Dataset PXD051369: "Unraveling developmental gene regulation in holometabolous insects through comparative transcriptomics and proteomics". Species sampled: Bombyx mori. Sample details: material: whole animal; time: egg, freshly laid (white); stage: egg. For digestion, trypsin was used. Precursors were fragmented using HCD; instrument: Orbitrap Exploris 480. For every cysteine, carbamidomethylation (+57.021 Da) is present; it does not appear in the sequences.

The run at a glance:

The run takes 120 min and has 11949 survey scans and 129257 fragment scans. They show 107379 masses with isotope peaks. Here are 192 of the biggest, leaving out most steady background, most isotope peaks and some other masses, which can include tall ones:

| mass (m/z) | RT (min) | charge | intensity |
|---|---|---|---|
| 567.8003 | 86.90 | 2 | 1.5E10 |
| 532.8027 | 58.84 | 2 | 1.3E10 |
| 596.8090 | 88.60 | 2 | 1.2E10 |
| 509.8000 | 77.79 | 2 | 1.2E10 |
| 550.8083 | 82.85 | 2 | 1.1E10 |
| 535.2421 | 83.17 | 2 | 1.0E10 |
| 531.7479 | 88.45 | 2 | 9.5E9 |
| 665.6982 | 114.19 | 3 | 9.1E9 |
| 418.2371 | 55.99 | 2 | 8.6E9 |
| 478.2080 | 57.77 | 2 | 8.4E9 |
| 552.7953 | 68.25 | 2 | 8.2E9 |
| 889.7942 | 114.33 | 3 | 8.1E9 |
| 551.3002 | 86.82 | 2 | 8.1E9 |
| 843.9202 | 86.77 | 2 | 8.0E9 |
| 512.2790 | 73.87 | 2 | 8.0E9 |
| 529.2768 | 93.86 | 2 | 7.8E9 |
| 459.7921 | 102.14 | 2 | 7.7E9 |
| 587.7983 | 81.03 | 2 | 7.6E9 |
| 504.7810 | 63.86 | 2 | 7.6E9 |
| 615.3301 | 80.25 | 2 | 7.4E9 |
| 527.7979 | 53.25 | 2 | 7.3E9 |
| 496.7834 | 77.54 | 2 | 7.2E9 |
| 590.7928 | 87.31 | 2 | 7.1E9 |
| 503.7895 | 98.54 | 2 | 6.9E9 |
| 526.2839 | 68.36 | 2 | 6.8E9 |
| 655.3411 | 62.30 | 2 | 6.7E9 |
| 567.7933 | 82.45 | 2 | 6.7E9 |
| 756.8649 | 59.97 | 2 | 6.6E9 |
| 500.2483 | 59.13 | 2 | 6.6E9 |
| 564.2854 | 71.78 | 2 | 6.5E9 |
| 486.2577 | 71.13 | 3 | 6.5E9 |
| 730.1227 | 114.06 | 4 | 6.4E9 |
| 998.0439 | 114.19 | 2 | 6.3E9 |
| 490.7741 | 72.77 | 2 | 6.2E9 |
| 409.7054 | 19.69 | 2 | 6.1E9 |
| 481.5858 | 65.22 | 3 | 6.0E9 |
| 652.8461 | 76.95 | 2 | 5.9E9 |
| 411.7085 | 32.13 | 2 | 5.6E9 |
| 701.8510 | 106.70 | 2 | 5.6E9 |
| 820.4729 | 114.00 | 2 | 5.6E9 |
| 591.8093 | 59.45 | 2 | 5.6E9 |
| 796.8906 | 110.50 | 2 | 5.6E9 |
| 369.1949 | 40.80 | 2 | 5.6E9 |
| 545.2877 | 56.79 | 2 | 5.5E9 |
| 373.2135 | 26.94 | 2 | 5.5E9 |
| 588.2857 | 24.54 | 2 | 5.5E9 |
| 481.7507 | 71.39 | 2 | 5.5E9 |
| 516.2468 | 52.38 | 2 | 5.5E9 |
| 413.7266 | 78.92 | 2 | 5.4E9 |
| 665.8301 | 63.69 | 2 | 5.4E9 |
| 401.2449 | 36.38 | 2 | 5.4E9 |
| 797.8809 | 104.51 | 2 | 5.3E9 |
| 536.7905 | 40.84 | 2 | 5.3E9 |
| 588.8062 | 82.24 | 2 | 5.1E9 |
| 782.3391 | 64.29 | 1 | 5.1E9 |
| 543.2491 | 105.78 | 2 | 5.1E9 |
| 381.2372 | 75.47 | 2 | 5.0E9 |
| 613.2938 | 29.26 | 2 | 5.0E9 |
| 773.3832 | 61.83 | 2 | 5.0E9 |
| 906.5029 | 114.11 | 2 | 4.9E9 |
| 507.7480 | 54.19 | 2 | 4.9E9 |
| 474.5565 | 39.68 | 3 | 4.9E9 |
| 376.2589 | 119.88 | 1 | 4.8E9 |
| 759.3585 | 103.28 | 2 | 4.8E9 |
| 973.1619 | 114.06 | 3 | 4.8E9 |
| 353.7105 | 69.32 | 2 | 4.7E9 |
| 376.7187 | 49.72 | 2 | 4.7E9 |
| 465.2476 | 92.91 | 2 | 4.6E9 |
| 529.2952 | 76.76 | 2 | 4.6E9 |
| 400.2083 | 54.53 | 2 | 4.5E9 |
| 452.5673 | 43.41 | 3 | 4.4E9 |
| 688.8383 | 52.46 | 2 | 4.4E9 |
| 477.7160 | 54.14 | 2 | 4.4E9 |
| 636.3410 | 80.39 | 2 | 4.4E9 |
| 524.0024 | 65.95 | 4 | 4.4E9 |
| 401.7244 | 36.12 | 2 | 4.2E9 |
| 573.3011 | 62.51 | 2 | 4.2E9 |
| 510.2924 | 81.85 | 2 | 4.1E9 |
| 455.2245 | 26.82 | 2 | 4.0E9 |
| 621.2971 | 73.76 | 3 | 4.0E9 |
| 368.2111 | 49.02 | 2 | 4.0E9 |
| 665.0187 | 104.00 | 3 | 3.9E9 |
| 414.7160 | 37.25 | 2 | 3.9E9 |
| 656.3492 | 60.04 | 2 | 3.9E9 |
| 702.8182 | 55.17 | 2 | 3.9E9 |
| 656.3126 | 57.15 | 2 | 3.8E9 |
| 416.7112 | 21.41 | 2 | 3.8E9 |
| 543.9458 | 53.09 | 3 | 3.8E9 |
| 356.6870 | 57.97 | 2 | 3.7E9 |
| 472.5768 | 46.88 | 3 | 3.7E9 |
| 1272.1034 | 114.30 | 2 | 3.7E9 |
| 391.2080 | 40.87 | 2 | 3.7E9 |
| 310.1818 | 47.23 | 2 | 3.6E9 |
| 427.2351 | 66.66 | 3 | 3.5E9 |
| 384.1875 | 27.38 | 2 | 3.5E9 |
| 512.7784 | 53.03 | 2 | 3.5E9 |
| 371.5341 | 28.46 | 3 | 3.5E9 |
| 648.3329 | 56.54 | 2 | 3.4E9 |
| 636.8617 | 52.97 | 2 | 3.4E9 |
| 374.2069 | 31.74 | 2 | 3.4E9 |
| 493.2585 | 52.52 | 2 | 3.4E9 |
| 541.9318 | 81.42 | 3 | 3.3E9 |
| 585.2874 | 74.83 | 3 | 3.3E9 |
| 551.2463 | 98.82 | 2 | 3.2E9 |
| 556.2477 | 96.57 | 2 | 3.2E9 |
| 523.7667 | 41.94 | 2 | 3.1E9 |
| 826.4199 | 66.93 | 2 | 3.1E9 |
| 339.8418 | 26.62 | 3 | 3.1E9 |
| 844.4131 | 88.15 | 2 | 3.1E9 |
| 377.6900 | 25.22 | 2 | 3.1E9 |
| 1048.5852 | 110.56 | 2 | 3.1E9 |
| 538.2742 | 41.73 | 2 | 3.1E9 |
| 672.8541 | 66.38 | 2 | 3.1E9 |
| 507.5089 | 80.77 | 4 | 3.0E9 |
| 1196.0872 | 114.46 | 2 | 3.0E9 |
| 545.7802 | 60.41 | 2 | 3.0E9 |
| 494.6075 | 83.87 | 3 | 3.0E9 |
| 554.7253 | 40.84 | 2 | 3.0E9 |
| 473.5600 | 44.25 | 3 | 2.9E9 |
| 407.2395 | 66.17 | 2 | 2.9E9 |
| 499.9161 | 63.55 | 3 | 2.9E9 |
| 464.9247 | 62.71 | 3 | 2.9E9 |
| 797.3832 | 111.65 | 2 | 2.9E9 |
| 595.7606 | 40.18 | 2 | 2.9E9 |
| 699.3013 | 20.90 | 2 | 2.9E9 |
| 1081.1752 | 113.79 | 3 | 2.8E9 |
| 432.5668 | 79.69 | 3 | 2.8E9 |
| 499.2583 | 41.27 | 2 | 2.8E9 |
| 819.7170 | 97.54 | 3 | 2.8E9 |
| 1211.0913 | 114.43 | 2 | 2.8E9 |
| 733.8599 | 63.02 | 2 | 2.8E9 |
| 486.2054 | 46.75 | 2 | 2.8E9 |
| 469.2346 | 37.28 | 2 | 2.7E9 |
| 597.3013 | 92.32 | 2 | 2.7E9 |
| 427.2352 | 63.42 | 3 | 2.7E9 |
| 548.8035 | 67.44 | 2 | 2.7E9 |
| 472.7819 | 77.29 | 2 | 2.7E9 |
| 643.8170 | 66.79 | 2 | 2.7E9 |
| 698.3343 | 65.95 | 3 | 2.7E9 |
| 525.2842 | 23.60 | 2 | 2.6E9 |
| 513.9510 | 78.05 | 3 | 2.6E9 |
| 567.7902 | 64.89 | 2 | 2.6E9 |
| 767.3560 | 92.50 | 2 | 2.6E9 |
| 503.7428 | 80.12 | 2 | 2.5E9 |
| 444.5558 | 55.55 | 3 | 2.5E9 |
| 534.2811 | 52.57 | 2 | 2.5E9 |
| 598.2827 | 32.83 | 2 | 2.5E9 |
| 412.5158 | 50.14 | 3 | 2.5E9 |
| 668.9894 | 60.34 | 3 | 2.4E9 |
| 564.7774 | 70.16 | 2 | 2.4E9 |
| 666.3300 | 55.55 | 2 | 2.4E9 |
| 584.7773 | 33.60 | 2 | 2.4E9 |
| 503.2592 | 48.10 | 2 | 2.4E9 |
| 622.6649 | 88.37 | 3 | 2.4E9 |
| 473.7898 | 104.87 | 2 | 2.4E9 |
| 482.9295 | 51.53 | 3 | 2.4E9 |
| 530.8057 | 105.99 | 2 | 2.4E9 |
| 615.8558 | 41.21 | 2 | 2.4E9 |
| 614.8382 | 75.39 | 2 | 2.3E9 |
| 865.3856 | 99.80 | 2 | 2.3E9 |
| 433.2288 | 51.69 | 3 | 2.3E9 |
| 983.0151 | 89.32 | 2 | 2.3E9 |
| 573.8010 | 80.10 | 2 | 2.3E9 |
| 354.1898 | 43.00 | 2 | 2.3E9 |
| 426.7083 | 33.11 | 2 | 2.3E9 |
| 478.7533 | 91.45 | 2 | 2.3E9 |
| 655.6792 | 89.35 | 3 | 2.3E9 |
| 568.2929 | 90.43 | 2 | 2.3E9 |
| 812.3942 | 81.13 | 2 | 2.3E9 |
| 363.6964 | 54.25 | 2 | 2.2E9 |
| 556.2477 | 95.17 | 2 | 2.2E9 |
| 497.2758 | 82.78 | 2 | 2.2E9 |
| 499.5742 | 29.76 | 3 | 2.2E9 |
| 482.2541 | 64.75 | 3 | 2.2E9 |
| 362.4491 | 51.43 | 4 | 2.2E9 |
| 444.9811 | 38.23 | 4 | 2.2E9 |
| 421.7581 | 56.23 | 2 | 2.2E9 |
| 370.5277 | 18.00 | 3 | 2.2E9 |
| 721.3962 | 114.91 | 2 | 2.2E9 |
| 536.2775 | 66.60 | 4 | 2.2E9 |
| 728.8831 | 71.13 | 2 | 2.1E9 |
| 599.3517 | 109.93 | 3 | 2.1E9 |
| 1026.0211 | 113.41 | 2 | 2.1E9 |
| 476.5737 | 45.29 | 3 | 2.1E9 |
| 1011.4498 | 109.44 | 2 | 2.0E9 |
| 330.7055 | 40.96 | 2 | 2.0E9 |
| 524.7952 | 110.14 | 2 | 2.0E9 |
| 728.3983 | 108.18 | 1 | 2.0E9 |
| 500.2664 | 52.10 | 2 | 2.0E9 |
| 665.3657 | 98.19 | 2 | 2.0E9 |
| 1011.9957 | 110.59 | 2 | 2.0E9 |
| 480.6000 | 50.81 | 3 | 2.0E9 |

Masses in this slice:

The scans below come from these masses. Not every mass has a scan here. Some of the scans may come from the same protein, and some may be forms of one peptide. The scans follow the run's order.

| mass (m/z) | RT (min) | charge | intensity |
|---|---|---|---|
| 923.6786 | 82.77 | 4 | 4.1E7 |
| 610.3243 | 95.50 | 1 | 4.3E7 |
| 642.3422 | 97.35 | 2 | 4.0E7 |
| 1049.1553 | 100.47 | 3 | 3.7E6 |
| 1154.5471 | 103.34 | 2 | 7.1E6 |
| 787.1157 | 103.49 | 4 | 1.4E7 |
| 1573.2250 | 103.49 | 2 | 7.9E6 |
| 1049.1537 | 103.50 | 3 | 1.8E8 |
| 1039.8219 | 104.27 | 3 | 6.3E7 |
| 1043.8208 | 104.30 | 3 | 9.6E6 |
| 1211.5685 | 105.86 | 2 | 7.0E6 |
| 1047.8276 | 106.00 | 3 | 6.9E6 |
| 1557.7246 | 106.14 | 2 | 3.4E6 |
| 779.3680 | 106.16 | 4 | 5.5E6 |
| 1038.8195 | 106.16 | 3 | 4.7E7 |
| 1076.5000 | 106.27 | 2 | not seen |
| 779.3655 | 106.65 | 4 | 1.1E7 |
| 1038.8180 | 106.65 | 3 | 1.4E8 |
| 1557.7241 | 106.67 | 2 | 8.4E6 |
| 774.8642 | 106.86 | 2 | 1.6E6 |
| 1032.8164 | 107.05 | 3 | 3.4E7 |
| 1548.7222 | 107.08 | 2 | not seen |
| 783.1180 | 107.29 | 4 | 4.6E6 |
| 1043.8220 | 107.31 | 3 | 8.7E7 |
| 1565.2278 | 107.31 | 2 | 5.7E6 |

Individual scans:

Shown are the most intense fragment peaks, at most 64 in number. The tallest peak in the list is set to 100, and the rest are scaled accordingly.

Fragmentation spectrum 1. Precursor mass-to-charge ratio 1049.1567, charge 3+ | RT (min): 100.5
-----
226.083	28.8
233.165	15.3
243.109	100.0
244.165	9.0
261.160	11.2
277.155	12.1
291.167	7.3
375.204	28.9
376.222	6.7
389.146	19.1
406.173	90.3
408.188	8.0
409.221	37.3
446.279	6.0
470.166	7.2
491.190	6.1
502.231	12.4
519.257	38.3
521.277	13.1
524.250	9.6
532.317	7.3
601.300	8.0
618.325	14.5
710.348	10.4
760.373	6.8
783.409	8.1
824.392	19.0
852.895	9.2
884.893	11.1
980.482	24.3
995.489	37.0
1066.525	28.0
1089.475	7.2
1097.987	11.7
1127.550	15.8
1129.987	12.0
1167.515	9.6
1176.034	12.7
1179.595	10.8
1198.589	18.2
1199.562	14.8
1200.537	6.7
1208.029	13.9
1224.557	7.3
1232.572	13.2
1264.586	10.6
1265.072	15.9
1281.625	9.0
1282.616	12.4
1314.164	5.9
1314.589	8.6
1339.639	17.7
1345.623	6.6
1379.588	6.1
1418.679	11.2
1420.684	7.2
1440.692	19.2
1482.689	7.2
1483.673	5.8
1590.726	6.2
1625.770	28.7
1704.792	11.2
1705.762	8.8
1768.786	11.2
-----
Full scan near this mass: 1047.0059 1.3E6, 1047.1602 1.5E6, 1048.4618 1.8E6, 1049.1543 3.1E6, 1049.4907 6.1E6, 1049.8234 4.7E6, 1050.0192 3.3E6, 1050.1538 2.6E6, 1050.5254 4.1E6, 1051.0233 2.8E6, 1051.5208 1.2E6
Suggested sequence: NQYLVLGVGTNW(+31.99)NGDHM(+15.99)AFGVNSVDSFR 0.85
Fragment matches:
409.221	y3
524.250	y4
710.348	y6
824.392	y7
980.482	y9
1127.550	y10
1198.589	y11
1345.623	y12
1482.689	y13
1768.786	y16
884.893	y16^2+
1129.987	y20^2+
1208.029	y22^2+
243.109	b2
406.173	b3
519.257	b4
618.325	b5
1281.625	y12-64
1418.679	y13-64
1590.726	y15-64
852.895	y16-64^2+
1097.987	y20-64^2+
1176.034	y22-64^2+
226.083	b2-17
389.146	b3-17
502.231	b4-17
601.300	b5-17
277.155	int(YL)
375.204	int(AFGV)
376.222	int(YLV)
491.190	int(GTNW(+31.99))

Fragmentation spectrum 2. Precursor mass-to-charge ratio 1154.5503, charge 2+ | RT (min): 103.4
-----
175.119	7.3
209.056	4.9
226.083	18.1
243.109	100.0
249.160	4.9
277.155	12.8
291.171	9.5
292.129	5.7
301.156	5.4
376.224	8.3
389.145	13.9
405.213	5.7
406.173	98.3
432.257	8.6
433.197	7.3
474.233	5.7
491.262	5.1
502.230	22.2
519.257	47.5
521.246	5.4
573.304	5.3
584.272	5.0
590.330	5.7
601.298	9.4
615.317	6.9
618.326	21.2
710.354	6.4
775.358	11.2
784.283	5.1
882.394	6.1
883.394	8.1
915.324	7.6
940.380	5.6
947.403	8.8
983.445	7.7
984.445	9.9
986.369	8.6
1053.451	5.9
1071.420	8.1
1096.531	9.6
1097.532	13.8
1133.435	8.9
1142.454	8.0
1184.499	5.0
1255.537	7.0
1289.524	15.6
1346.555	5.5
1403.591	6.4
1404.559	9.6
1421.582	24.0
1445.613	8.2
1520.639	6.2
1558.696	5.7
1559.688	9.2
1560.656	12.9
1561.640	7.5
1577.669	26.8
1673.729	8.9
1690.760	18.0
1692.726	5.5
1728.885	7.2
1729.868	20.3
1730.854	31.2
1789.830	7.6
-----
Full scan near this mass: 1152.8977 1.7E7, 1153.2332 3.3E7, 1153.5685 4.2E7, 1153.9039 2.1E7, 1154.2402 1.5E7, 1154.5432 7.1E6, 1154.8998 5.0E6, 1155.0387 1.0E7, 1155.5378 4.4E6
Against scan 1, the neutral mass is about 837.36 Da lighter. The peaks in common include that scan's b2, b3, b4 and b5.
Suggested sequence: NQYLVLGVGTNW(+15.99)NGDHMAFGV 0.75; NQYLVLGVGTNWNGDHM(+15.99)AFGV 0.10
Fragment matches, assuming the first:
947.403	y9
1421.582	y13
1520.639	y14
1577.669	y15
1690.760	y16
1789.830	y17
1097.532	y20^2+
243.109	b2
406.173	b3
519.257	b4
618.326	b5
1346.555	y12-18
1403.591	y13-18
1404.559	y13-17
1559.688	y15-18
1560.656	y15-17
1673.729	y16-17
226.083	b2-17
389.145	b3-17
502.230	b4-17
601.298	b5-17
491.262	a4
590.330	a5
249.160	int(YL-28)
277.155	int(YL)
292.129	int(QY)
376.224	int(YLV)
405.213	int(QYL)

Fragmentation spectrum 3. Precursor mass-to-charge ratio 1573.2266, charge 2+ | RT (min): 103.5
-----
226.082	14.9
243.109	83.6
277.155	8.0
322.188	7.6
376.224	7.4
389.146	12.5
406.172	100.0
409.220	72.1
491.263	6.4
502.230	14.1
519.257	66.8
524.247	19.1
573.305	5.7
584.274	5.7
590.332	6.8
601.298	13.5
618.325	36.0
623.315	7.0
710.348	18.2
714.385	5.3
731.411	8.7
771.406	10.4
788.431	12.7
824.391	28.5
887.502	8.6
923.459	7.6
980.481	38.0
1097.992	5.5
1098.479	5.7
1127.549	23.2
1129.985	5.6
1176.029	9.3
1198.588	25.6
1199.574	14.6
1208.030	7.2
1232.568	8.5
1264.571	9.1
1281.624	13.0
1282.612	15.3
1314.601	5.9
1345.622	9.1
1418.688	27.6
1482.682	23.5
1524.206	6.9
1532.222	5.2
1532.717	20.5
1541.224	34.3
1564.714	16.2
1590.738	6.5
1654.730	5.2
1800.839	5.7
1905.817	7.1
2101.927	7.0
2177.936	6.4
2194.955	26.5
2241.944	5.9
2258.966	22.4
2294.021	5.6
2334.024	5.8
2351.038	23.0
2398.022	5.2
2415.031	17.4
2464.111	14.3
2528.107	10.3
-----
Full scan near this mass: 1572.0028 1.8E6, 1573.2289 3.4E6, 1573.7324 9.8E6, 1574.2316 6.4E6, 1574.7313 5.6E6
Same neutral mass as scan 1, at another charge, but 3 min later. Recurring here: that scan's y7, y9, y10, y11, y12, y13, y20^2+ and y22^2+.
Suggested sequence: NQYLVLGVGTNW(+31.99)NGDHM(+15.99)AFGVNSVDSFR 0.85
Fragment matches:
322.188	y2
409.220	y3
524.247	y4
623.315	y5
710.348	y6
824.391	y7
923.459	y8
980.481	y9
1127.549	y10
1198.588	y11
1345.622	y12
1482.682	y13
1654.730	y15
2258.966	y20
1129.985	y20^2+
2415.031	y22
1208.030	y22^2+
1264.571	y23^2+
243.109	b2
406.172	b3
519.257	b4
618.325	b5
731.411	b6
788.431	b7
887.502	b8
1800.839	b16
1281.624	y12-64
1418.688	y13-64
1590.738	y15-64
2194.955	y20-64
2241.944	y20-17
2294.021	y21-64
2351.038	y22-64
2398.022	y22-17
1176.029	y22-64^2+
1232.568	y23-64^2+
226.082	b2-17
389.146	b3-17
502.230	b4-17
601.298	b5-17
714.385	b6-17
771.406	b7-17
491.263	a4
590.332	a5
1541.224	p-64^2+
1564.714	p-17^2+
277.155	int(YL)
376.224	int(YLV)

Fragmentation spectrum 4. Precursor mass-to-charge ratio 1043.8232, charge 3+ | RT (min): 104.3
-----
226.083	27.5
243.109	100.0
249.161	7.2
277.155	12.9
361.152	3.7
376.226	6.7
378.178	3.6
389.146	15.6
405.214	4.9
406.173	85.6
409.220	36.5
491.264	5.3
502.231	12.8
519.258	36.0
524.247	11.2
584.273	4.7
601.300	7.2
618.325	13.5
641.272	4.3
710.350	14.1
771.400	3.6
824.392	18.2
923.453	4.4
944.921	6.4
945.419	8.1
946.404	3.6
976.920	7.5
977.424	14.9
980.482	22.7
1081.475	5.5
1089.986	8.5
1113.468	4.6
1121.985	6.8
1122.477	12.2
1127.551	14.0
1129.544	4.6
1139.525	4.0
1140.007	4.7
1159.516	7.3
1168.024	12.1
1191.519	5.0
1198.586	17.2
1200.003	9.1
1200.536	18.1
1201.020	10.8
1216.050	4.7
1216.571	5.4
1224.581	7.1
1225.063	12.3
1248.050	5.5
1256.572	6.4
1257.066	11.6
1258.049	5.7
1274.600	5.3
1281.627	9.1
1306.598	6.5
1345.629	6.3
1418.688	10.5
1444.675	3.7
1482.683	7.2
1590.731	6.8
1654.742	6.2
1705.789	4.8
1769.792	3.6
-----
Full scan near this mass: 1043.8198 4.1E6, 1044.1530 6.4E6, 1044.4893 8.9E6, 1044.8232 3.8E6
Relative to scan 3, this peptide measures about 15.99 Da lighter. Recurring here: scan 3's y7, y8, y9, y10, y11, y12, y13 and y15. Moved by the same mass, divided by the ion's charge: scan 3's y20^2+ to 1121.985, y23^2+ to 1256.572.
Suggested sequence: NQYLVLGVGTNW(+15.99)NGDHM(+15.99)AFGVNSVDSFR 0.65
Fragment matches:
409.220	y3
524.247	y4
710.350	y6
824.392	y7
923.453	y8
980.482	y9
1127.551	y10
1198.586	y11
1345.629	y12
1482.683	y13
1654.742	y15
1121.985	y20^2+
1256.572	y23^2+
243.109	b2
406.173	b3
519.258	b4
618.325	b5
1281.627	y12-64
1418.688	y13-64
1590.731	y15-64
976.920	y17-18^2+
977.424	y17-17^2+
1089.986	y20-64^2+
1113.468	y20-17^2+
1191.519	y22-17^2+
1224.581	y23-64^2+
1248.050	y23-17^2+
226.083	b2-17
389.146	b3-17
502.231	b4-17
601.300	b5-17
771.400	b7-17
378.178	a3
491.264	a4
249.161	int(YL-28)
277.155	int(YL)
376.226	int(YLV)
405.214	int(QYL)
1122.477	y20^2+ 13C
1257.066	y23^2+ 13C

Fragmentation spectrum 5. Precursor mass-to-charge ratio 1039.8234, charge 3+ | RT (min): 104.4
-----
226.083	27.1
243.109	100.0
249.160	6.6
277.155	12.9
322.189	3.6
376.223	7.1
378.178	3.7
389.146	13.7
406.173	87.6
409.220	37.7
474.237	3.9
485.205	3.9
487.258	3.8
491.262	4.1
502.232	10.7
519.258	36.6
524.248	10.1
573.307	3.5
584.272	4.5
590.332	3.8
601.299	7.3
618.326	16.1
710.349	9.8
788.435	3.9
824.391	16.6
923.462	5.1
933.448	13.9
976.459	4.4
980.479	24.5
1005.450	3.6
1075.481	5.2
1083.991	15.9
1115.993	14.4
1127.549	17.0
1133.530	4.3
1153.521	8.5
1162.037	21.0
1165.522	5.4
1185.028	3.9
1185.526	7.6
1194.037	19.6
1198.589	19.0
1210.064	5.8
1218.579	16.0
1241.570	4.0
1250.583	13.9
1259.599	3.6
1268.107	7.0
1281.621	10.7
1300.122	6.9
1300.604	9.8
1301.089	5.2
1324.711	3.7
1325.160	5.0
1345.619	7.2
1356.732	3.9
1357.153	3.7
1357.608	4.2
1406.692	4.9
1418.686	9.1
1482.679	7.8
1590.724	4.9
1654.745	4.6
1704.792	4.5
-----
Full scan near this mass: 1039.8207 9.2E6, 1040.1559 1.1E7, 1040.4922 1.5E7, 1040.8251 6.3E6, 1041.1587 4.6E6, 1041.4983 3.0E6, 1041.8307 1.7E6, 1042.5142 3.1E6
Relative to scan 3, the neutral mass is about 27.99 Da lighter. The peaks in common include that scan's y7, y8, y9, y10, y11, y12, y13 and y15. Moved by the same mass, divided by the ion's charge: that scan's y20^2+ to 1115.993, y22^2+ to 1194.037, y23^2+ to 1250.583.
Suggested sequence: NQYLVLGVGTNW(+3.99)NGDHM(+15.99)AFGVNSVDSFR 0.80
Fragment matches:
322.189	y2
409.220	y3
524.248	y4
710.349	y6
824.391	y7
923.462	y8
980.479	y9
1127.549	y10
1198.589	y11
1345.619	y12
1482.679	y13
1654.745	y15
1115.993	y20^2+
1165.522	y21^2+
1194.037	y22^2+
1250.583	y23^2+
1300.122	y24^2+
243.109	b2
406.173	b3
519.258	b4
618.326	b5
788.435	b7
1281.621	y12-64
1418.686	y13-64
1590.724	y15-64
1083.991	y20-64^2+
1162.037	y22-64^2+
1185.028	y22-18^2+
1185.526	y22-17^2+
1218.579	y23-64^2+
1241.570	y23-18^2+
1268.107	y24-64^2+
226.083	b2-17
389.146	b3-17
502.232	b4-17
601.299	b5-17
378.178	a3
491.262	a4
590.332	a5
249.160	int(YL-28)
277.155	int(YL)
376.223	int(YLV)

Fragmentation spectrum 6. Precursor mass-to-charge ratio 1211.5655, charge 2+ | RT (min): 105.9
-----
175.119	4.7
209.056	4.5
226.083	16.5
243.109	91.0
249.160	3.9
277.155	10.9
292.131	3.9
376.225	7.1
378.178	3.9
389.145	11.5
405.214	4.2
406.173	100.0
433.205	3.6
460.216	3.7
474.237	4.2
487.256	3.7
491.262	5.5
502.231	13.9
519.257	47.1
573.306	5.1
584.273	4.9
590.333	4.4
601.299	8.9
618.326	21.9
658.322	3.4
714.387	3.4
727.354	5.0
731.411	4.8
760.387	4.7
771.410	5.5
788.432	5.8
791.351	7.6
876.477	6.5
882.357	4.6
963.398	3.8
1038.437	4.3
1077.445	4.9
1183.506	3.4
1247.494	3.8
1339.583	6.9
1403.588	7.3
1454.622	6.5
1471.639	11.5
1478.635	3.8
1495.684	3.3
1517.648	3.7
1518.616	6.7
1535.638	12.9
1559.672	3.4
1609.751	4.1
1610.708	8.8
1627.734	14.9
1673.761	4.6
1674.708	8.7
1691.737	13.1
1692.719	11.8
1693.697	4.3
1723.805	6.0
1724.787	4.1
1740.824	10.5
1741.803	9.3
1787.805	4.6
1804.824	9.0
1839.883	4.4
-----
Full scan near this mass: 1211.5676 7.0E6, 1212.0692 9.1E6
Compared with scan 3, the neutral mass is about 723.32 Da lighter. Shared peaks include scan 3's b2, b3, b4, b5, b6 and b7. Moved by the same mass: that scan's y20 to 1535.638 (y14 here), y22 to 1691.737 (y16 here).
Suggested sequence: NQYLVLGVGTNWNGDHM(+15.99)AFGVN 0.90; NQYLVLGVGTNWNGDH(+15.99)MAFGVN 0.10
Fragment matches, assuming the first:
791.351	y7
963.398	y9
1077.445	y10
1535.638	y14
1691.737	y16
1804.824	y17
243.109	b2
406.173	b3
519.257	b4
618.326	b5
731.411	b6
788.432	b7
727.354	y7-64
1471.639	y14-64
1518.616	y14-17
1627.734	y16-64
1674.708	y16-17
1740.824	y17-64
1787.805	y17-17
1839.883	y18-64
226.083	b2-17
389.145	b3-17
502.231	b4-17
601.299	b5-17
714.387	b6-17
771.410	b7-17
378.178	a3
491.262	a4
590.333	a5
249.160	int(YL-28)
277.155	int(YL)
292.131	int(QY)
376.225	int(YLV)
405.214	int(QYL)

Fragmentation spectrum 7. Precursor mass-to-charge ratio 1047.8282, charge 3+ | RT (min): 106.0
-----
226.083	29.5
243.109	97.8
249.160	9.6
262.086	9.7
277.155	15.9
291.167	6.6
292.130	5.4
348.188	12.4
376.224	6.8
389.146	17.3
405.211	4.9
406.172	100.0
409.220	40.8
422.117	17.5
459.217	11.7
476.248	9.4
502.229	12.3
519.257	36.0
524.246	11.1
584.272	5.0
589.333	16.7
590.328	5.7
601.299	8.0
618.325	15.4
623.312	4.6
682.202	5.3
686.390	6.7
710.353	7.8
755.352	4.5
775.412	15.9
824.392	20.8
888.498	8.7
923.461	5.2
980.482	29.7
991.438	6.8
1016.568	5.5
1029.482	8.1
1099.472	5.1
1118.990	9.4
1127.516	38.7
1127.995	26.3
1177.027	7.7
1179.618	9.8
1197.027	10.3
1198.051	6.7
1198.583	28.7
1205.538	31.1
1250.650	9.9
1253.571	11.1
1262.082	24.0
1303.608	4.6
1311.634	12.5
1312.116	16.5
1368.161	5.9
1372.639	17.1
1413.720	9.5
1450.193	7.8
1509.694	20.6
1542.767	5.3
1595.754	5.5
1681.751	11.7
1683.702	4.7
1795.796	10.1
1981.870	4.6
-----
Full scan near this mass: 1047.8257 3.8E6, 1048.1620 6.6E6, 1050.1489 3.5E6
Against scan 3, this peptide measures about 3.98 Da lighter. The peaks in common include that scan's y3, y4, y5, y6, y7, y8, y9 and y11. Moved by the same mass, divided by the ion's charge: that scan's y20^2+ to 1127.995.
Suggested sequence: NQYLVLGVGT(+27.99)NWNGDHM(+15.99)AFGVNSVDSFR 0.65; NQYLVLGVGT(+27.99)NW(+15.99)NGDHMAFGVNSVDSFR 0.10; NQYLVLGVGT(+27.99)NWNGDH(+15.99)MAFGVNSVDSFR 0.05
Fragment matches, assuming the first:
409.220	y3
524.246	y4
623.312	y5
710.353	y6
824.392	y7
923.461	y8
980.482	y9
1198.583	y11
1099.472	y19^2+
1127.995	y20^2+
1312.116	y24^2+
1450.193	y26^2+
243.109	b2
406.172	b3
519.257	b4
618.325	b5
1118.990	y20-18^2+
1197.027	y22-18^2+
1253.571	y23-18^2+
1303.608	y24-17^2+
226.083	b2-17
389.146	b3-17
502.229	b4-17
601.299	b5-17
590.328	a5
249.160	int(YL-28)
277.155	int(YL)
292.130	int(QY)
376.224	int(YLV)
405.211	int(QYL)

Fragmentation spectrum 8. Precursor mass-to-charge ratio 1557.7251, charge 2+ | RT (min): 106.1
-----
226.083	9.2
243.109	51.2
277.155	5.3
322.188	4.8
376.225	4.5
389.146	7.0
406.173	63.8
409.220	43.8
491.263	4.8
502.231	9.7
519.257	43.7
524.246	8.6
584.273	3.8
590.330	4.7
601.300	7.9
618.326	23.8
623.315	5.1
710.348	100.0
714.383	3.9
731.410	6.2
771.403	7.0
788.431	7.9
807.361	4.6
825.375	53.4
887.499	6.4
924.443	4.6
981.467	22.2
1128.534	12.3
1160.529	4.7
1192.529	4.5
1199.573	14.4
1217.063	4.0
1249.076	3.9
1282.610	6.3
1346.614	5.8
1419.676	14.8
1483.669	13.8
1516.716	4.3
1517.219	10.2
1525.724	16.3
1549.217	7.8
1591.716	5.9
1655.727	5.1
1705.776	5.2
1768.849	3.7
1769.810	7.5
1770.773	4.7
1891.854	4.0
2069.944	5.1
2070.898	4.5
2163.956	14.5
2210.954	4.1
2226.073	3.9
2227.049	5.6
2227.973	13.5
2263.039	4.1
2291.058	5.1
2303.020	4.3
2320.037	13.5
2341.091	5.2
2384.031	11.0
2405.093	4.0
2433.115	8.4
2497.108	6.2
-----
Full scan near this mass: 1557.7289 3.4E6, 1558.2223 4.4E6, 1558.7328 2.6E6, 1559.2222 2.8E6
Compared with scan 3, the neutral mass is about 31.00 Da lighter. Recurring here: that scan's b6, b7, b8, y2, y3, y4, y5 and y6. Moved by the same mass, divided by the ion's charge: scan 3's y22 to 2384.031, y22^2+ to 1192.529, y23^2+ to 1249.076.
Suggested sequence: NQYLVLGVGTNWNGDHM(+15.99)AFGVN(+0.98)SVDSFR 0.99
Fragment matches:
322.188	y2
409.220	y3
524.246	y4
623.315	y5
710.348	y6
825.375	y7
924.443	y8
981.467	y9
1128.534	y10
1199.573	y11
1346.614	y12
1483.669	y13
1655.727	y15
2384.031	y22
1192.529	y22^2+
2497.108	y23
1249.076	y23^2+
243.109	b2
406.173	b3
519.257	b4
618.326	b5
731.410	b6
788.431	b7
887.499	b8
1768.849	b16
2405.093	b22
807.361	y7-18
1282.610	y12-64
1419.676	y13-64
1591.716	y15-64
2163.956	y20-64
2320.037	y22-64
1160.529	y22-64^2+
2433.115	y23-64
1217.063	y23-64^2+
226.083	b2-17
389.146	b3-17
502.231	b4-17
601.300	b5-17
714.383	b6-17
771.403	b7-17
2226.073	b21-64
2341.091	b22-64
491.263	a4
590.330	a5
1525.724	p-64^2+
1549.217	p-17^2+
277.155	int(YL)
376.225	int(YLV)

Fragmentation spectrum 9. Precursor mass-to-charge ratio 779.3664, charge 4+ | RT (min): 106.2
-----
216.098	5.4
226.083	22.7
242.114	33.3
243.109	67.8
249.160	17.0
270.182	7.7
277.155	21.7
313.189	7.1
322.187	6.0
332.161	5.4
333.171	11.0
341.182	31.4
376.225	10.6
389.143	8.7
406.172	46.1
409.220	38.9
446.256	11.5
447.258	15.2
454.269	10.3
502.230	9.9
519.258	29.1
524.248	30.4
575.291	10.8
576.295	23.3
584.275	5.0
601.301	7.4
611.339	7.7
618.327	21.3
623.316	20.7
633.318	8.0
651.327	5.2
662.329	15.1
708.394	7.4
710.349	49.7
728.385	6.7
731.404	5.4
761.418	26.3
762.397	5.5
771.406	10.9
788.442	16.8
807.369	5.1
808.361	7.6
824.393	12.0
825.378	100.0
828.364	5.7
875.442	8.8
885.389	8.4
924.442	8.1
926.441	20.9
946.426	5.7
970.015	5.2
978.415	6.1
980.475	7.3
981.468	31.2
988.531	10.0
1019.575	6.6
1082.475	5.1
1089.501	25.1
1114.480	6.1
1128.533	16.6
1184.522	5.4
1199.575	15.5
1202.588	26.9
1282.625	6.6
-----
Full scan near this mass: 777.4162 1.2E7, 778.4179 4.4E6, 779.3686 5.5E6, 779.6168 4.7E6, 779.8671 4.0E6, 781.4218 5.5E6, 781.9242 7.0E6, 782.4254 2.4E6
The same neutral mass as scan 8, in a different charge state and at about the same time. Recurring here: scan 8's y4, y5, y6, y7, y8, y9, y10 and y11.
Suggested sequence: NQYLVLGVGTNWNGDHM(+15.99)AFGVN(+0.98)SVDSFR 0.85; NQYLVLGVGTNWNGDH(+15.99)MAFGVN(+0.98)SVDSFR 0.10
Fragment matches, assuming the first:
322.187	y2
409.220	y3
524.248	y4
623.316	y5
710.349	y6
825.378	y7
924.442	y8
981.468	y9
1128.533	y10
1199.575	y11
828.364	y15^2+
885.389	y16^2+
978.415	y17^2+
1114.480	y20^2+
243.109	b2
406.172	b3
519.258	b4
618.327	b5
731.404	b6
788.442	b7
807.369	y7-18
946.426	y17-64^2+
1082.475	y20-64^2+
226.083	b2-17
389.143	b3-17
502.230	b4-17
601.301	b5-17
771.406	b7-17
216.098	int(TN)
249.160	int(YL-28)
270.182	int(VLG)
277.155	int(YL)
376.225	int(YLV)

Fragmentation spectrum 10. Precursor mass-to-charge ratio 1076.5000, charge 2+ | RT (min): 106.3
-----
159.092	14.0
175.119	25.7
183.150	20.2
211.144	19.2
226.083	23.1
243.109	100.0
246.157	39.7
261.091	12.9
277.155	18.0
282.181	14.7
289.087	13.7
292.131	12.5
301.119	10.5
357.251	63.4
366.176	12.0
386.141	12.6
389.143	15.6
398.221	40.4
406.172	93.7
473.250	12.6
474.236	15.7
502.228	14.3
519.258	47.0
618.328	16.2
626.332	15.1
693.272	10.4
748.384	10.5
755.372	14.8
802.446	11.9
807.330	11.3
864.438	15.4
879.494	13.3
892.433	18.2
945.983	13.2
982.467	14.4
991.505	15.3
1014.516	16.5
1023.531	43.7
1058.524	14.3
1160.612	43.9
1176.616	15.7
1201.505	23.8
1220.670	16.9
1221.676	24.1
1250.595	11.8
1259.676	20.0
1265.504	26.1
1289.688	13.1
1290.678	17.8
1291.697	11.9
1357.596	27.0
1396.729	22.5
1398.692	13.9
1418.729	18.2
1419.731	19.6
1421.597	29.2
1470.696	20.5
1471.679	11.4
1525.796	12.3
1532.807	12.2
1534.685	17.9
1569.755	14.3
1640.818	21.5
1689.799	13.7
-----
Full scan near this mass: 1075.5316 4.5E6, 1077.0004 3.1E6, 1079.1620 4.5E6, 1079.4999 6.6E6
Against scan 6, this peptide measures about 270.13 Da lighter. Recurring here: that scan's b2, b3, b4 and b5. Moved by the same mass: scan 6's y9 to 693.272 (y6 here), y14 to 1265.504 (y11 here), y16 to 1421.597 (y13 here), y17 to 1534.685 (y14 here).
Suggested sequence: NQYLVLGVGTNWNGDHM(+15.99)AF 0.80; NQYLVLGVGTNWNGDH(+15.99)MAF 0.10
Fragment matches, assuming the first:
693.272	y6
1265.504	y11
1421.597	y13
1534.685	y14
243.109	b2
406.172	b3
519.258	b4
618.328	b5
1201.505	y11-64
1357.596	y13-64
1569.755	y15-64
226.083	b2-17
389.143	b3-17
502.228	b4-17
159.092	W immonium

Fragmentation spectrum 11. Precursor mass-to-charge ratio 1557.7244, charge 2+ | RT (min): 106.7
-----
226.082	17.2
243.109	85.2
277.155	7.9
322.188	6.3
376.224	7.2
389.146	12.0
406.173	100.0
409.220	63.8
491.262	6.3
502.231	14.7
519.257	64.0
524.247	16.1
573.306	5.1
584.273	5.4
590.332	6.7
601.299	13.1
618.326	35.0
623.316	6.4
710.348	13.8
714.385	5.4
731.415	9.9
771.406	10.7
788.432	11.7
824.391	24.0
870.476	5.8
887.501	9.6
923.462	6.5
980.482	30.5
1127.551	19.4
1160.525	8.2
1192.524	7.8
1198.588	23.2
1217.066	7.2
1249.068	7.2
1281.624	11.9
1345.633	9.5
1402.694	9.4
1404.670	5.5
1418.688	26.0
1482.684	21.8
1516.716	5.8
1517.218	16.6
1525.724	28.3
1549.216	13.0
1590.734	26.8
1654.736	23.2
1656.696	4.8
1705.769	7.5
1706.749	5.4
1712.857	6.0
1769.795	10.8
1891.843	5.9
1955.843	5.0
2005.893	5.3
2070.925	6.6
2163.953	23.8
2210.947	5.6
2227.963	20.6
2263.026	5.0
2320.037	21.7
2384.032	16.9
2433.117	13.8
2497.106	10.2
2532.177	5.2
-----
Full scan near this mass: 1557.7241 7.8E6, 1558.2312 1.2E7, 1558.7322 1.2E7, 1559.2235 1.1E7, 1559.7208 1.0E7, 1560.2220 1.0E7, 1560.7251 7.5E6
The same precursor as scan 8. A modification may sit on another residue here, which would move the fragments between the two sites. Recurring here: that scan's y3, y4, y5, y6, y22, y22^2+, y23 and y23^2+.
Suggested sequence: NQYLVLGVGTNWN(+0.98)GDHM(+15.99)AFGVNSVDSFR 0.95
Fragment matches:
322.188	y2
409.220	y3
524.247	y4
623.316	y5
710.348	y6
824.391	y7
923.462	y8
980.482	y9
1127.551	y10
1198.588	y11
1345.633	y12
1482.684	y13
1654.736	y15
1955.843	y17
2227.963	y20
2384.032	y22
1192.524	y22^2+
2497.106	y23
1249.068	y23^2+
243.109	b2
406.173	b3
519.257	b4
618.326	b5
731.415	b6
788.432	b7
887.501	b8
1281.624	y12-64
1418.688	y13-64
1590.734	y15-64
1705.769	y16-64
1891.843	y17-64
2005.893	y18-64
2163.953	y20-64
2263.026	y21-64
2320.037	y22-64
1160.525	y22-64^2+
2433.117	y23-64
1217.066	y23-64^2+
226.082	b2-17
389.146	b3-17
502.231	b4-17
601.299	b5-17
714.385	b6-17
771.406	b7-17
870.476	b8-17
491.262	a4
590.332	a5
1525.724	p-64^2+
1549.216	p-17^2+
277.155	int(YL)
376.224	int(YLV)

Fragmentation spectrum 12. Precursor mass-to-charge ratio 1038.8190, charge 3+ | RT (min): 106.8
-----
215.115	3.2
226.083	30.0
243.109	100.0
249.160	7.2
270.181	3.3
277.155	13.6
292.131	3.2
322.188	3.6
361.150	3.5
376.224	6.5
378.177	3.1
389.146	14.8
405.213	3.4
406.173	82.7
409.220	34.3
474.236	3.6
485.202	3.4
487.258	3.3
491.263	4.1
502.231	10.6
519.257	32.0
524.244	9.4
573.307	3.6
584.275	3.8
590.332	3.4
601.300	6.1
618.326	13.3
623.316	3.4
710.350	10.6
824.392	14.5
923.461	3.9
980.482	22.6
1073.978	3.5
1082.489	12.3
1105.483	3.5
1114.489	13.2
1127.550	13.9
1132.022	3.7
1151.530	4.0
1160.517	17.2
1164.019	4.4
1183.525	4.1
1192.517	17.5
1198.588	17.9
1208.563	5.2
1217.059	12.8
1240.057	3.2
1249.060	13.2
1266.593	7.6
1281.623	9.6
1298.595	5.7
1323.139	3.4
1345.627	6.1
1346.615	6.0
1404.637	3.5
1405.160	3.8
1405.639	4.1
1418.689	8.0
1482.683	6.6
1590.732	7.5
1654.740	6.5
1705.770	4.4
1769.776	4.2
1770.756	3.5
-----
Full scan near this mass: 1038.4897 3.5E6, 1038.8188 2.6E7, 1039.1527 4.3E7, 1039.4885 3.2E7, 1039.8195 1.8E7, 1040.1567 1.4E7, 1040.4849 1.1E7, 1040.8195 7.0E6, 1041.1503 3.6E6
The same neutral mass as scan 8, at another charge. A modification may sit on another residue here, which would move the fragments between the two sites. The peaks in common include that scan's b5, y2, y3, y4, y5, y6, y22^2+ and y23^2+.
Suggested sequence: NQYLVLGVGTNWN(+0.98)GDHM(+15.99)AFGVNSVDSFR 0.90
Fragment matches:
322.188	y2
409.220	y3
524.244	y4
623.316	y5
710.350	y6
824.392	y7
923.461	y8
980.482	y9
1127.550	y10
1198.588	y11
1345.627	y12
1482.683	y13
1654.740	y15
1114.489	y20^2+
1164.019	y21^2+
1192.517	y22^2+
1249.060	y23^2+
1298.595	y24^2+
243.109	b2
406.173	b3
519.257	b4
618.326	b5
1281.623	y12-64
1418.689	y13-64
1590.732	y15-64
1705.770	y16-64
1105.483	y20-18^2+
1160.517	y22-64^2+
1183.525	y22-18^2+
1217.059	y23-64^2+
1240.057	y23-18^2+
226.083	b2-17
389.146	b3-17
502.231	b4-17
601.300	b5-17
215.115	a2
378.177	a3
491.263	a4
590.332	a5
249.160	int(YL-28)
270.181	int(VLG)
277.155	int(YL)
292.131	int(QY)
376.224	int(YLV)
405.213	int(QYL)

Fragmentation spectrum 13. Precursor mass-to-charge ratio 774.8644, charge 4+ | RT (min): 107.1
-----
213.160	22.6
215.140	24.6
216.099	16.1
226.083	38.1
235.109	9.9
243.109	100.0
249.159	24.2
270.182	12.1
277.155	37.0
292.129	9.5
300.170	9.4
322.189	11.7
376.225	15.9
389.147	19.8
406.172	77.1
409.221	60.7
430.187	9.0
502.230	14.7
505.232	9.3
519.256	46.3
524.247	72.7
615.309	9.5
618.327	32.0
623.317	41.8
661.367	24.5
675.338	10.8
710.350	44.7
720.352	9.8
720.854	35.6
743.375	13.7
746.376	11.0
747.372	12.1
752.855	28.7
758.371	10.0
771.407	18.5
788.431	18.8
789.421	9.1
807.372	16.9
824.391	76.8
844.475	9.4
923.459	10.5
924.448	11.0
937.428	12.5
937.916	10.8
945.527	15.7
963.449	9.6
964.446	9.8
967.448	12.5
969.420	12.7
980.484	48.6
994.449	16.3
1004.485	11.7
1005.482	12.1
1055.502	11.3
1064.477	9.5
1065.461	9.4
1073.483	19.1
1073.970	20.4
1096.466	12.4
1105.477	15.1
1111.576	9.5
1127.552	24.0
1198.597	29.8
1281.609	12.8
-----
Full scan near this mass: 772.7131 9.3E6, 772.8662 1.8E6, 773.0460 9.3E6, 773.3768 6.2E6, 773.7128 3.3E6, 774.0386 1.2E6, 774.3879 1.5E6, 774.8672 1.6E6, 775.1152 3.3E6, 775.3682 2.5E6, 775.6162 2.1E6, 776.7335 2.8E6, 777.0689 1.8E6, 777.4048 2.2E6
Suggested sequence: NQYLVLGVGTNWN(-17.03)GDHM(+15.99)AFGVNSVDSFR 0.50; NQYLVLGVGTNW(+15.99)N(-17.03)GDHMAFGVNSVDSFR 0.10; NQYLVLGVGTNWN(-17.03)GDH(+15.99)MAFGVNSVDSFR 0.05
Fragment matches, assuming the first:
322.189	y2
409.221	y3
524.247	y4
623.317	y5
710.350	y6
824.391	y7
923.459	y8
980.484	y9
1127.552	y10
1198.597	y11
969.420	y17^2+
1105.477	y20^2+
243.109	b2
406.172	b3
519.256	b4
618.327	b5
788.431	b7
807.372	y7-17
963.449	y9-17
1073.483	y20-64^2+
1096.466	y20-18^2+
226.083	b2-17
389.147	b3-17
502.230	b4-17
771.407	b7-17
213.160	int(LV)
216.099	int(TN)
235.109	int(SF)
249.159	int(YL-28)
270.182	int(VLG)
277.155	int(YL)
292.129	int(QY)
376.225	int(YLV)
964.446	y9-17 13C

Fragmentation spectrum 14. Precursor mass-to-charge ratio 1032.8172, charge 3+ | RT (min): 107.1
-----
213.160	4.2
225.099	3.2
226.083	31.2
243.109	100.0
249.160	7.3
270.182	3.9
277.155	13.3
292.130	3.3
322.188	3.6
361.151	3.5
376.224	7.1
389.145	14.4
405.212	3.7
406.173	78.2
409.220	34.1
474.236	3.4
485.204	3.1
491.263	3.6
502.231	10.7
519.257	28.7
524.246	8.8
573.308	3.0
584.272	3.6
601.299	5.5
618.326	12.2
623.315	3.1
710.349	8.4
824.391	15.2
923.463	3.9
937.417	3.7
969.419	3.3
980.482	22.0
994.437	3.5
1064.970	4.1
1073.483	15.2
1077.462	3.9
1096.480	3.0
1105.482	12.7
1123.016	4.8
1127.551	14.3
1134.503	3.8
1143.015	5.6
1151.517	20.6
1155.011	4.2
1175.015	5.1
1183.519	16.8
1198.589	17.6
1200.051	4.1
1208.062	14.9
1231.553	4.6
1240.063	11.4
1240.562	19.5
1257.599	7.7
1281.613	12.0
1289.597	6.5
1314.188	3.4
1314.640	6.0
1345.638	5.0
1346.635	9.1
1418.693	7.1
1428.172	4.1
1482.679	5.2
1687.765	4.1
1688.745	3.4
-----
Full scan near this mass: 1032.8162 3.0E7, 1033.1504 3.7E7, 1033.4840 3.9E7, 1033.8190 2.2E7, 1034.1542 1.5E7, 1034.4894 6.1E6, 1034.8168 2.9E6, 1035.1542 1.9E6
Against scan 11, this peptide measures about 18.00 Da lighter. Recurring here: that scan's y5, y6, y7, y8, y9, y10, y11 and y13. Moved by the same mass, divided by the ion's charge: scan 11's y22^2+ to 1183.519, y23^2+ to 1240.063.
Suggested sequence: NQYLVLGVGTNWN(-17.03)GDHM(+15.99)AFGVNSVDSFR 0.65; NQYLVLGVGTN(-17.03)WNGDHM(+15.99)AFGVNSVDSFR 0.05
Fragment matches, assuming the first:
322.188	y2
409.220	y3
524.246	y4
623.315	y5
710.349	y6
824.391	y7
923.463	y8
980.482	y9
1127.551	y10
1198.589	y11
1482.679	y13
969.419	y17^2+
1105.482	y20^2+
1155.011	y21^2+
1183.519	y22^2+
1240.063	y23^2+
1289.597	y24^2+
243.109	b2
406.173	b3
519.257	b4
618.326	b5
1418.693	y13-64
937.417	y17-64^2+
1123.016	y21-64^2+
1151.517	y22-64^2+
1175.015	y22-17^2+
1208.062	y23-64^2+
1231.553	y23-17^2+
1257.599	y24-64^2+
225.099	b2-18
226.083	b2-17
389.145	b3-17
502.231	b4-17
601.299	b5-17
491.263	a4
213.160	int(LV)
249.160	int(YL-28)
270.182	int(VLG)
277.155	int(YL)
292.130	int(QY)
376.224	int(YLV)
405.212	int(QYL)
1240.562	y23^2+ 13C

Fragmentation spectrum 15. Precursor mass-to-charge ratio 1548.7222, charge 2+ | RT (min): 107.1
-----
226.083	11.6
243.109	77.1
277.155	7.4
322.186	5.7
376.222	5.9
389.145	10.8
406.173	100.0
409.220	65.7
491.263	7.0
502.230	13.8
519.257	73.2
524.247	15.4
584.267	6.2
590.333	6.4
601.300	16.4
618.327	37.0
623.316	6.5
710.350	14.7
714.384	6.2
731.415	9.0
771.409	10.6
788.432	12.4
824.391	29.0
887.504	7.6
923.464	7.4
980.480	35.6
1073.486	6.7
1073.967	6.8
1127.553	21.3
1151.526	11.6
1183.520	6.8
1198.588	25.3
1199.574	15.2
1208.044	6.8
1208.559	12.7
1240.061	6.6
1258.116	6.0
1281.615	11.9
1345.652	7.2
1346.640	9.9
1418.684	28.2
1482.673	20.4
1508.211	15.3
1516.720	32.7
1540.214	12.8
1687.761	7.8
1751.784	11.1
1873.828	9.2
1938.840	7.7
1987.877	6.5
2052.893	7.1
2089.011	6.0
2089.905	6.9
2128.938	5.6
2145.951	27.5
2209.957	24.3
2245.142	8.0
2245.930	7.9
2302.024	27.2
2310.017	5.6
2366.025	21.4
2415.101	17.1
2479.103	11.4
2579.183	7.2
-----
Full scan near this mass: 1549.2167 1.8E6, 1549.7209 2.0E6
Suggested sequence: NQYLVLGVGTNWN(-17.03)GDHM(+15.99)AFGVNSVDSFR 0.35; NQYLVLGVGTN(-17.03)WNGDHM(+15.99)AFGVNSVDSFR 0.35
Fragment matches, assuming the first:
322.186	y2
409.220	y3
524.247	y4
623.316	y5
710.350	y6
824.391	y7
923.464	y8
980.480	y9
1127.553	y10
1198.588	y11
1482.673	y13
2209.957	y20
2366.025	y22
1183.520	y22^2+
2479.103	y23
1240.061	y23^2+
243.109	b2
406.173	b3
519.257	b4
618.327	b5
731.415	b6
788.432	b7
887.504	b8
1418.684	y13-64
1873.828	y17-64
1987.877	y18-64
2145.951	y20-64
2302.024	y22-64
1151.526	y22-64^2+
2415.101	y23-64
226.083	b2-17
389.145	b3-17
502.230	b4-17
601.300	b5-17
714.384	b6-17
771.409	b7-17
491.263	a4
590.333	a5
1516.720	p-64^2+
1540.214	p-17^2+
277.155	int(YL)
376.222	int(YLV)

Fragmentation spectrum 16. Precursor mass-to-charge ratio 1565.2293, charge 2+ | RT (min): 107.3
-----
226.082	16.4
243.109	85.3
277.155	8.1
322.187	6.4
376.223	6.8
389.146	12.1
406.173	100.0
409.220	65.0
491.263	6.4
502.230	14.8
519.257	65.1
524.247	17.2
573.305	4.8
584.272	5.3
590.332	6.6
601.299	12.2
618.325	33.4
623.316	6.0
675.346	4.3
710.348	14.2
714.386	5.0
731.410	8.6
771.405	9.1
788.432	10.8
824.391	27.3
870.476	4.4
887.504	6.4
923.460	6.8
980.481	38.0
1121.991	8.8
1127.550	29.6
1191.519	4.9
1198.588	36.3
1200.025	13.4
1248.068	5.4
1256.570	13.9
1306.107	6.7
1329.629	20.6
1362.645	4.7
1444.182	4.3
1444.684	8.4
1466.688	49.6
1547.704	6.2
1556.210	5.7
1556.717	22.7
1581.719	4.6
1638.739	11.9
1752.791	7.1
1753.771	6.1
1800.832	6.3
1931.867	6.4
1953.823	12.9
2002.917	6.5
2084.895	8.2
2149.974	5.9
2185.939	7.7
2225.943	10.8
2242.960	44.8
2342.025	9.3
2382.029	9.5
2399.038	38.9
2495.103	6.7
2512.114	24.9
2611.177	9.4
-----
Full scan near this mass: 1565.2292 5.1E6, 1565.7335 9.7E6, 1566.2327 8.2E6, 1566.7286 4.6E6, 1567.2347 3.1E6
Compared with scan 3, the neutral mass is about 15.99 Da lighter. The peaks in common include scan 3's y4, y5, y6, y7, y8, y9, y10 and y11. Shifted by that mass, divided by the ion's charge: scan 3's y12 to 1329.629, y13 to 1466.688, y15 to 1638.739, y20 to 2242.960, y20^2+ to 1121.991.
Suggested sequence: NQYLVLGVGTNW(+31.99)NGDHMAFGVNSVDSFR 0.90
Fragment matches:
322.187	y2
409.220	y3
524.247	y4
623.316	y5
710.348	y6
824.391	y7
923.460	y8
980.481	y9
1127.550	y10
1198.588	y11
1329.629	y12
1466.688	y13
1581.719	y14
1638.739	y15
1752.791	y16
2084.895	y18
2185.939	y19
2242.960	y20
1121.991	y20^2+
2342.025	y21
2399.038	y22
1200.025	y22^2+
2512.114	y23
1256.570	y23^2+
1306.107	y24^2+
1362.645	y25^2+
1444.182	y26^2+
243.109	b2
406.173	b3
519.257	b4
618.325	b5
731.410	b6
788.432	b7
887.504	b8
1800.832	b16
1931.867	b17
2002.917	b18
2149.974	b19
1953.823	y17-17
2225.943	y20-17
2382.029	y22-17
1191.519	y22-17^2+
2495.103	y23-17
1248.068	y23-17^2+
226.082	b2-17
389.146	b3-17
502.230	b4-17
601.299	b5-17
714.386	b6-17
771.405	b7-17
870.476	b8-17
491.263	a4
590.332	a5
1556.717	p-17^2+
277.155	int(YL)
376.223	int(YLV)
1444.684	y26^2+ 13C

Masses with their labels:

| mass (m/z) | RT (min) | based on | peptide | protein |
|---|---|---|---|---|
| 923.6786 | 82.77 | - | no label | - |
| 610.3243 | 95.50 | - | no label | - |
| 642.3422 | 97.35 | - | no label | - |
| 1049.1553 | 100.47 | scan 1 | NQYLVLGVGTNW(+31.99)NGDHM(+15.99)AFGVNSVDSFR | LP3 (or a close relative) |
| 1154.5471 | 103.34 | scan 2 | NQYLVLGVGTNW(+15.99)NGDHMAFGV (site uncertain) | LP3 (or a close relative) |
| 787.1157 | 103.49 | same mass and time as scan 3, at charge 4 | NQYLVLGVGTNW(+31.99)NGDHM(+15.99)AFGVNSVDSFR | LP3 (or a close relative) |
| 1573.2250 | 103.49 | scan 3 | NQYLVLGVGTNW(+31.99)NGDHM(+15.99)AFGVNSVDSFR | LP3 (or a close relative) |
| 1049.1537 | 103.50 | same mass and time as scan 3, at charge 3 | NQYLVLGVGTNW(+31.99)NGDHM(+15.99)AFGVNSVDSFR | LP3 (or a close relative) |
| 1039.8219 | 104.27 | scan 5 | NQYLVLGVGTNW(+3.99)NGDHM(+15.99)AFGVNSVDSFR (uncertain) | LP3 (or a close relative), if the peptide is right |
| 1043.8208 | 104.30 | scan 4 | NQYLVLGVGTNW(+15.99)NGDHM(+15.99)AFGVNSVDSFR (uncertain) | LP3 (or a close relative), if the peptide is right |
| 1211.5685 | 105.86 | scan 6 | NQYLVLGVGTNWNGDHM(+15.99)AFGVN (site uncertain) | LP3 (or a close relative) |
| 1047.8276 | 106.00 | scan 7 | NQYLVLGVGT(+27.99)NWNGDHM(+15.99)AFGVNSVDSFR (uncertain) | LP3 (or a close relative), if the peptide is right |
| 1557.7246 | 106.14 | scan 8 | NQYLVLGVGTNWNGDHM(+15.99)AFGVN(+0.98)SVDSFR | LP3 (or a close relative) |
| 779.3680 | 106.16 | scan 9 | NQYLVLGVGTNWNGDHM(+15.99)AFGVN(+0.98)SVDSFR (site uncertain) | LP3 (or a close relative) |
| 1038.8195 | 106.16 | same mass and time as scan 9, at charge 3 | NQYLVLGVGTNWNGDHM(+15.99)AFGVN(+0.98)SVDSFR (site uncertain) | LP3 (or a close relative) |
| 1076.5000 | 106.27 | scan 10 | NQYLVLGVGTNWNGDHM(+15.99)AF (site uncertain) | LP3 (or a close relative) |
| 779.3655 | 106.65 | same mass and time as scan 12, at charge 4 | NQYLVLGVGTNWN(+0.98)GDHM(+15.99)AFGVNSVDSFR | LP3 (or a close relative) |
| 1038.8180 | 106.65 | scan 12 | NQYLVLGVGTNWN(+0.98)GDHM(+15.99)AFGVNSVDSFR | LP3 (or a close relative) |
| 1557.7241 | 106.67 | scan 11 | NQYLVLGVGTNWN(+0.98)GDHM(+15.99)AFGVNSVDSFR | LP3 (or a close relative) |
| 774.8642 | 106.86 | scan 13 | NQYLVLGVGTNWN(-17.03)GDHM(+15.99)AFGVNSVDSFR (only a guess) | LP3 (or a close relative), if the peptide is right |
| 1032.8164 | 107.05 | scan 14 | NQYLVLGVGTNWN(-17.03)GDHM(+15.99)AFGVNSVDSFR (uncertain) | LP3 (or a close relative), if the peptide is right |
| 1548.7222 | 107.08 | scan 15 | NQYLVLGVGTNWN(-17.03)GDHM(+15.99)AFGVNSVDSFR (only a guess) | LP3 (or a close relative), if the peptide is right |
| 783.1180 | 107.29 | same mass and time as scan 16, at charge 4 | NQYLVLGVGTNW(+31.99)NGDHMAFGVNSVDSFR | LP3 (or a close relative) |
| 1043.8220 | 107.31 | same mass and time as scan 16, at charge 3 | NQYLVLGVGTNW(+31.99)NGDHMAFGVNSVDSFR | LP3 (or a close relative) |
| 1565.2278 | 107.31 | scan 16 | NQYLVLGVGTNW(+31.99)NGDHMAFGVNSVDSFR | LP3 (or a close relative) |

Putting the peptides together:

- Scans 1, 2, 3, 6, 8, 9, 10, 11, 12 and 16: 4 peptides of Low molecular mass lipoprotein 3 (LP3, Q00802). These scans cover residues 167-194 of its 256 residues. Each could also come from a close relative. Scans 4, 5, 7, 13, 14 and 15 may belong here too.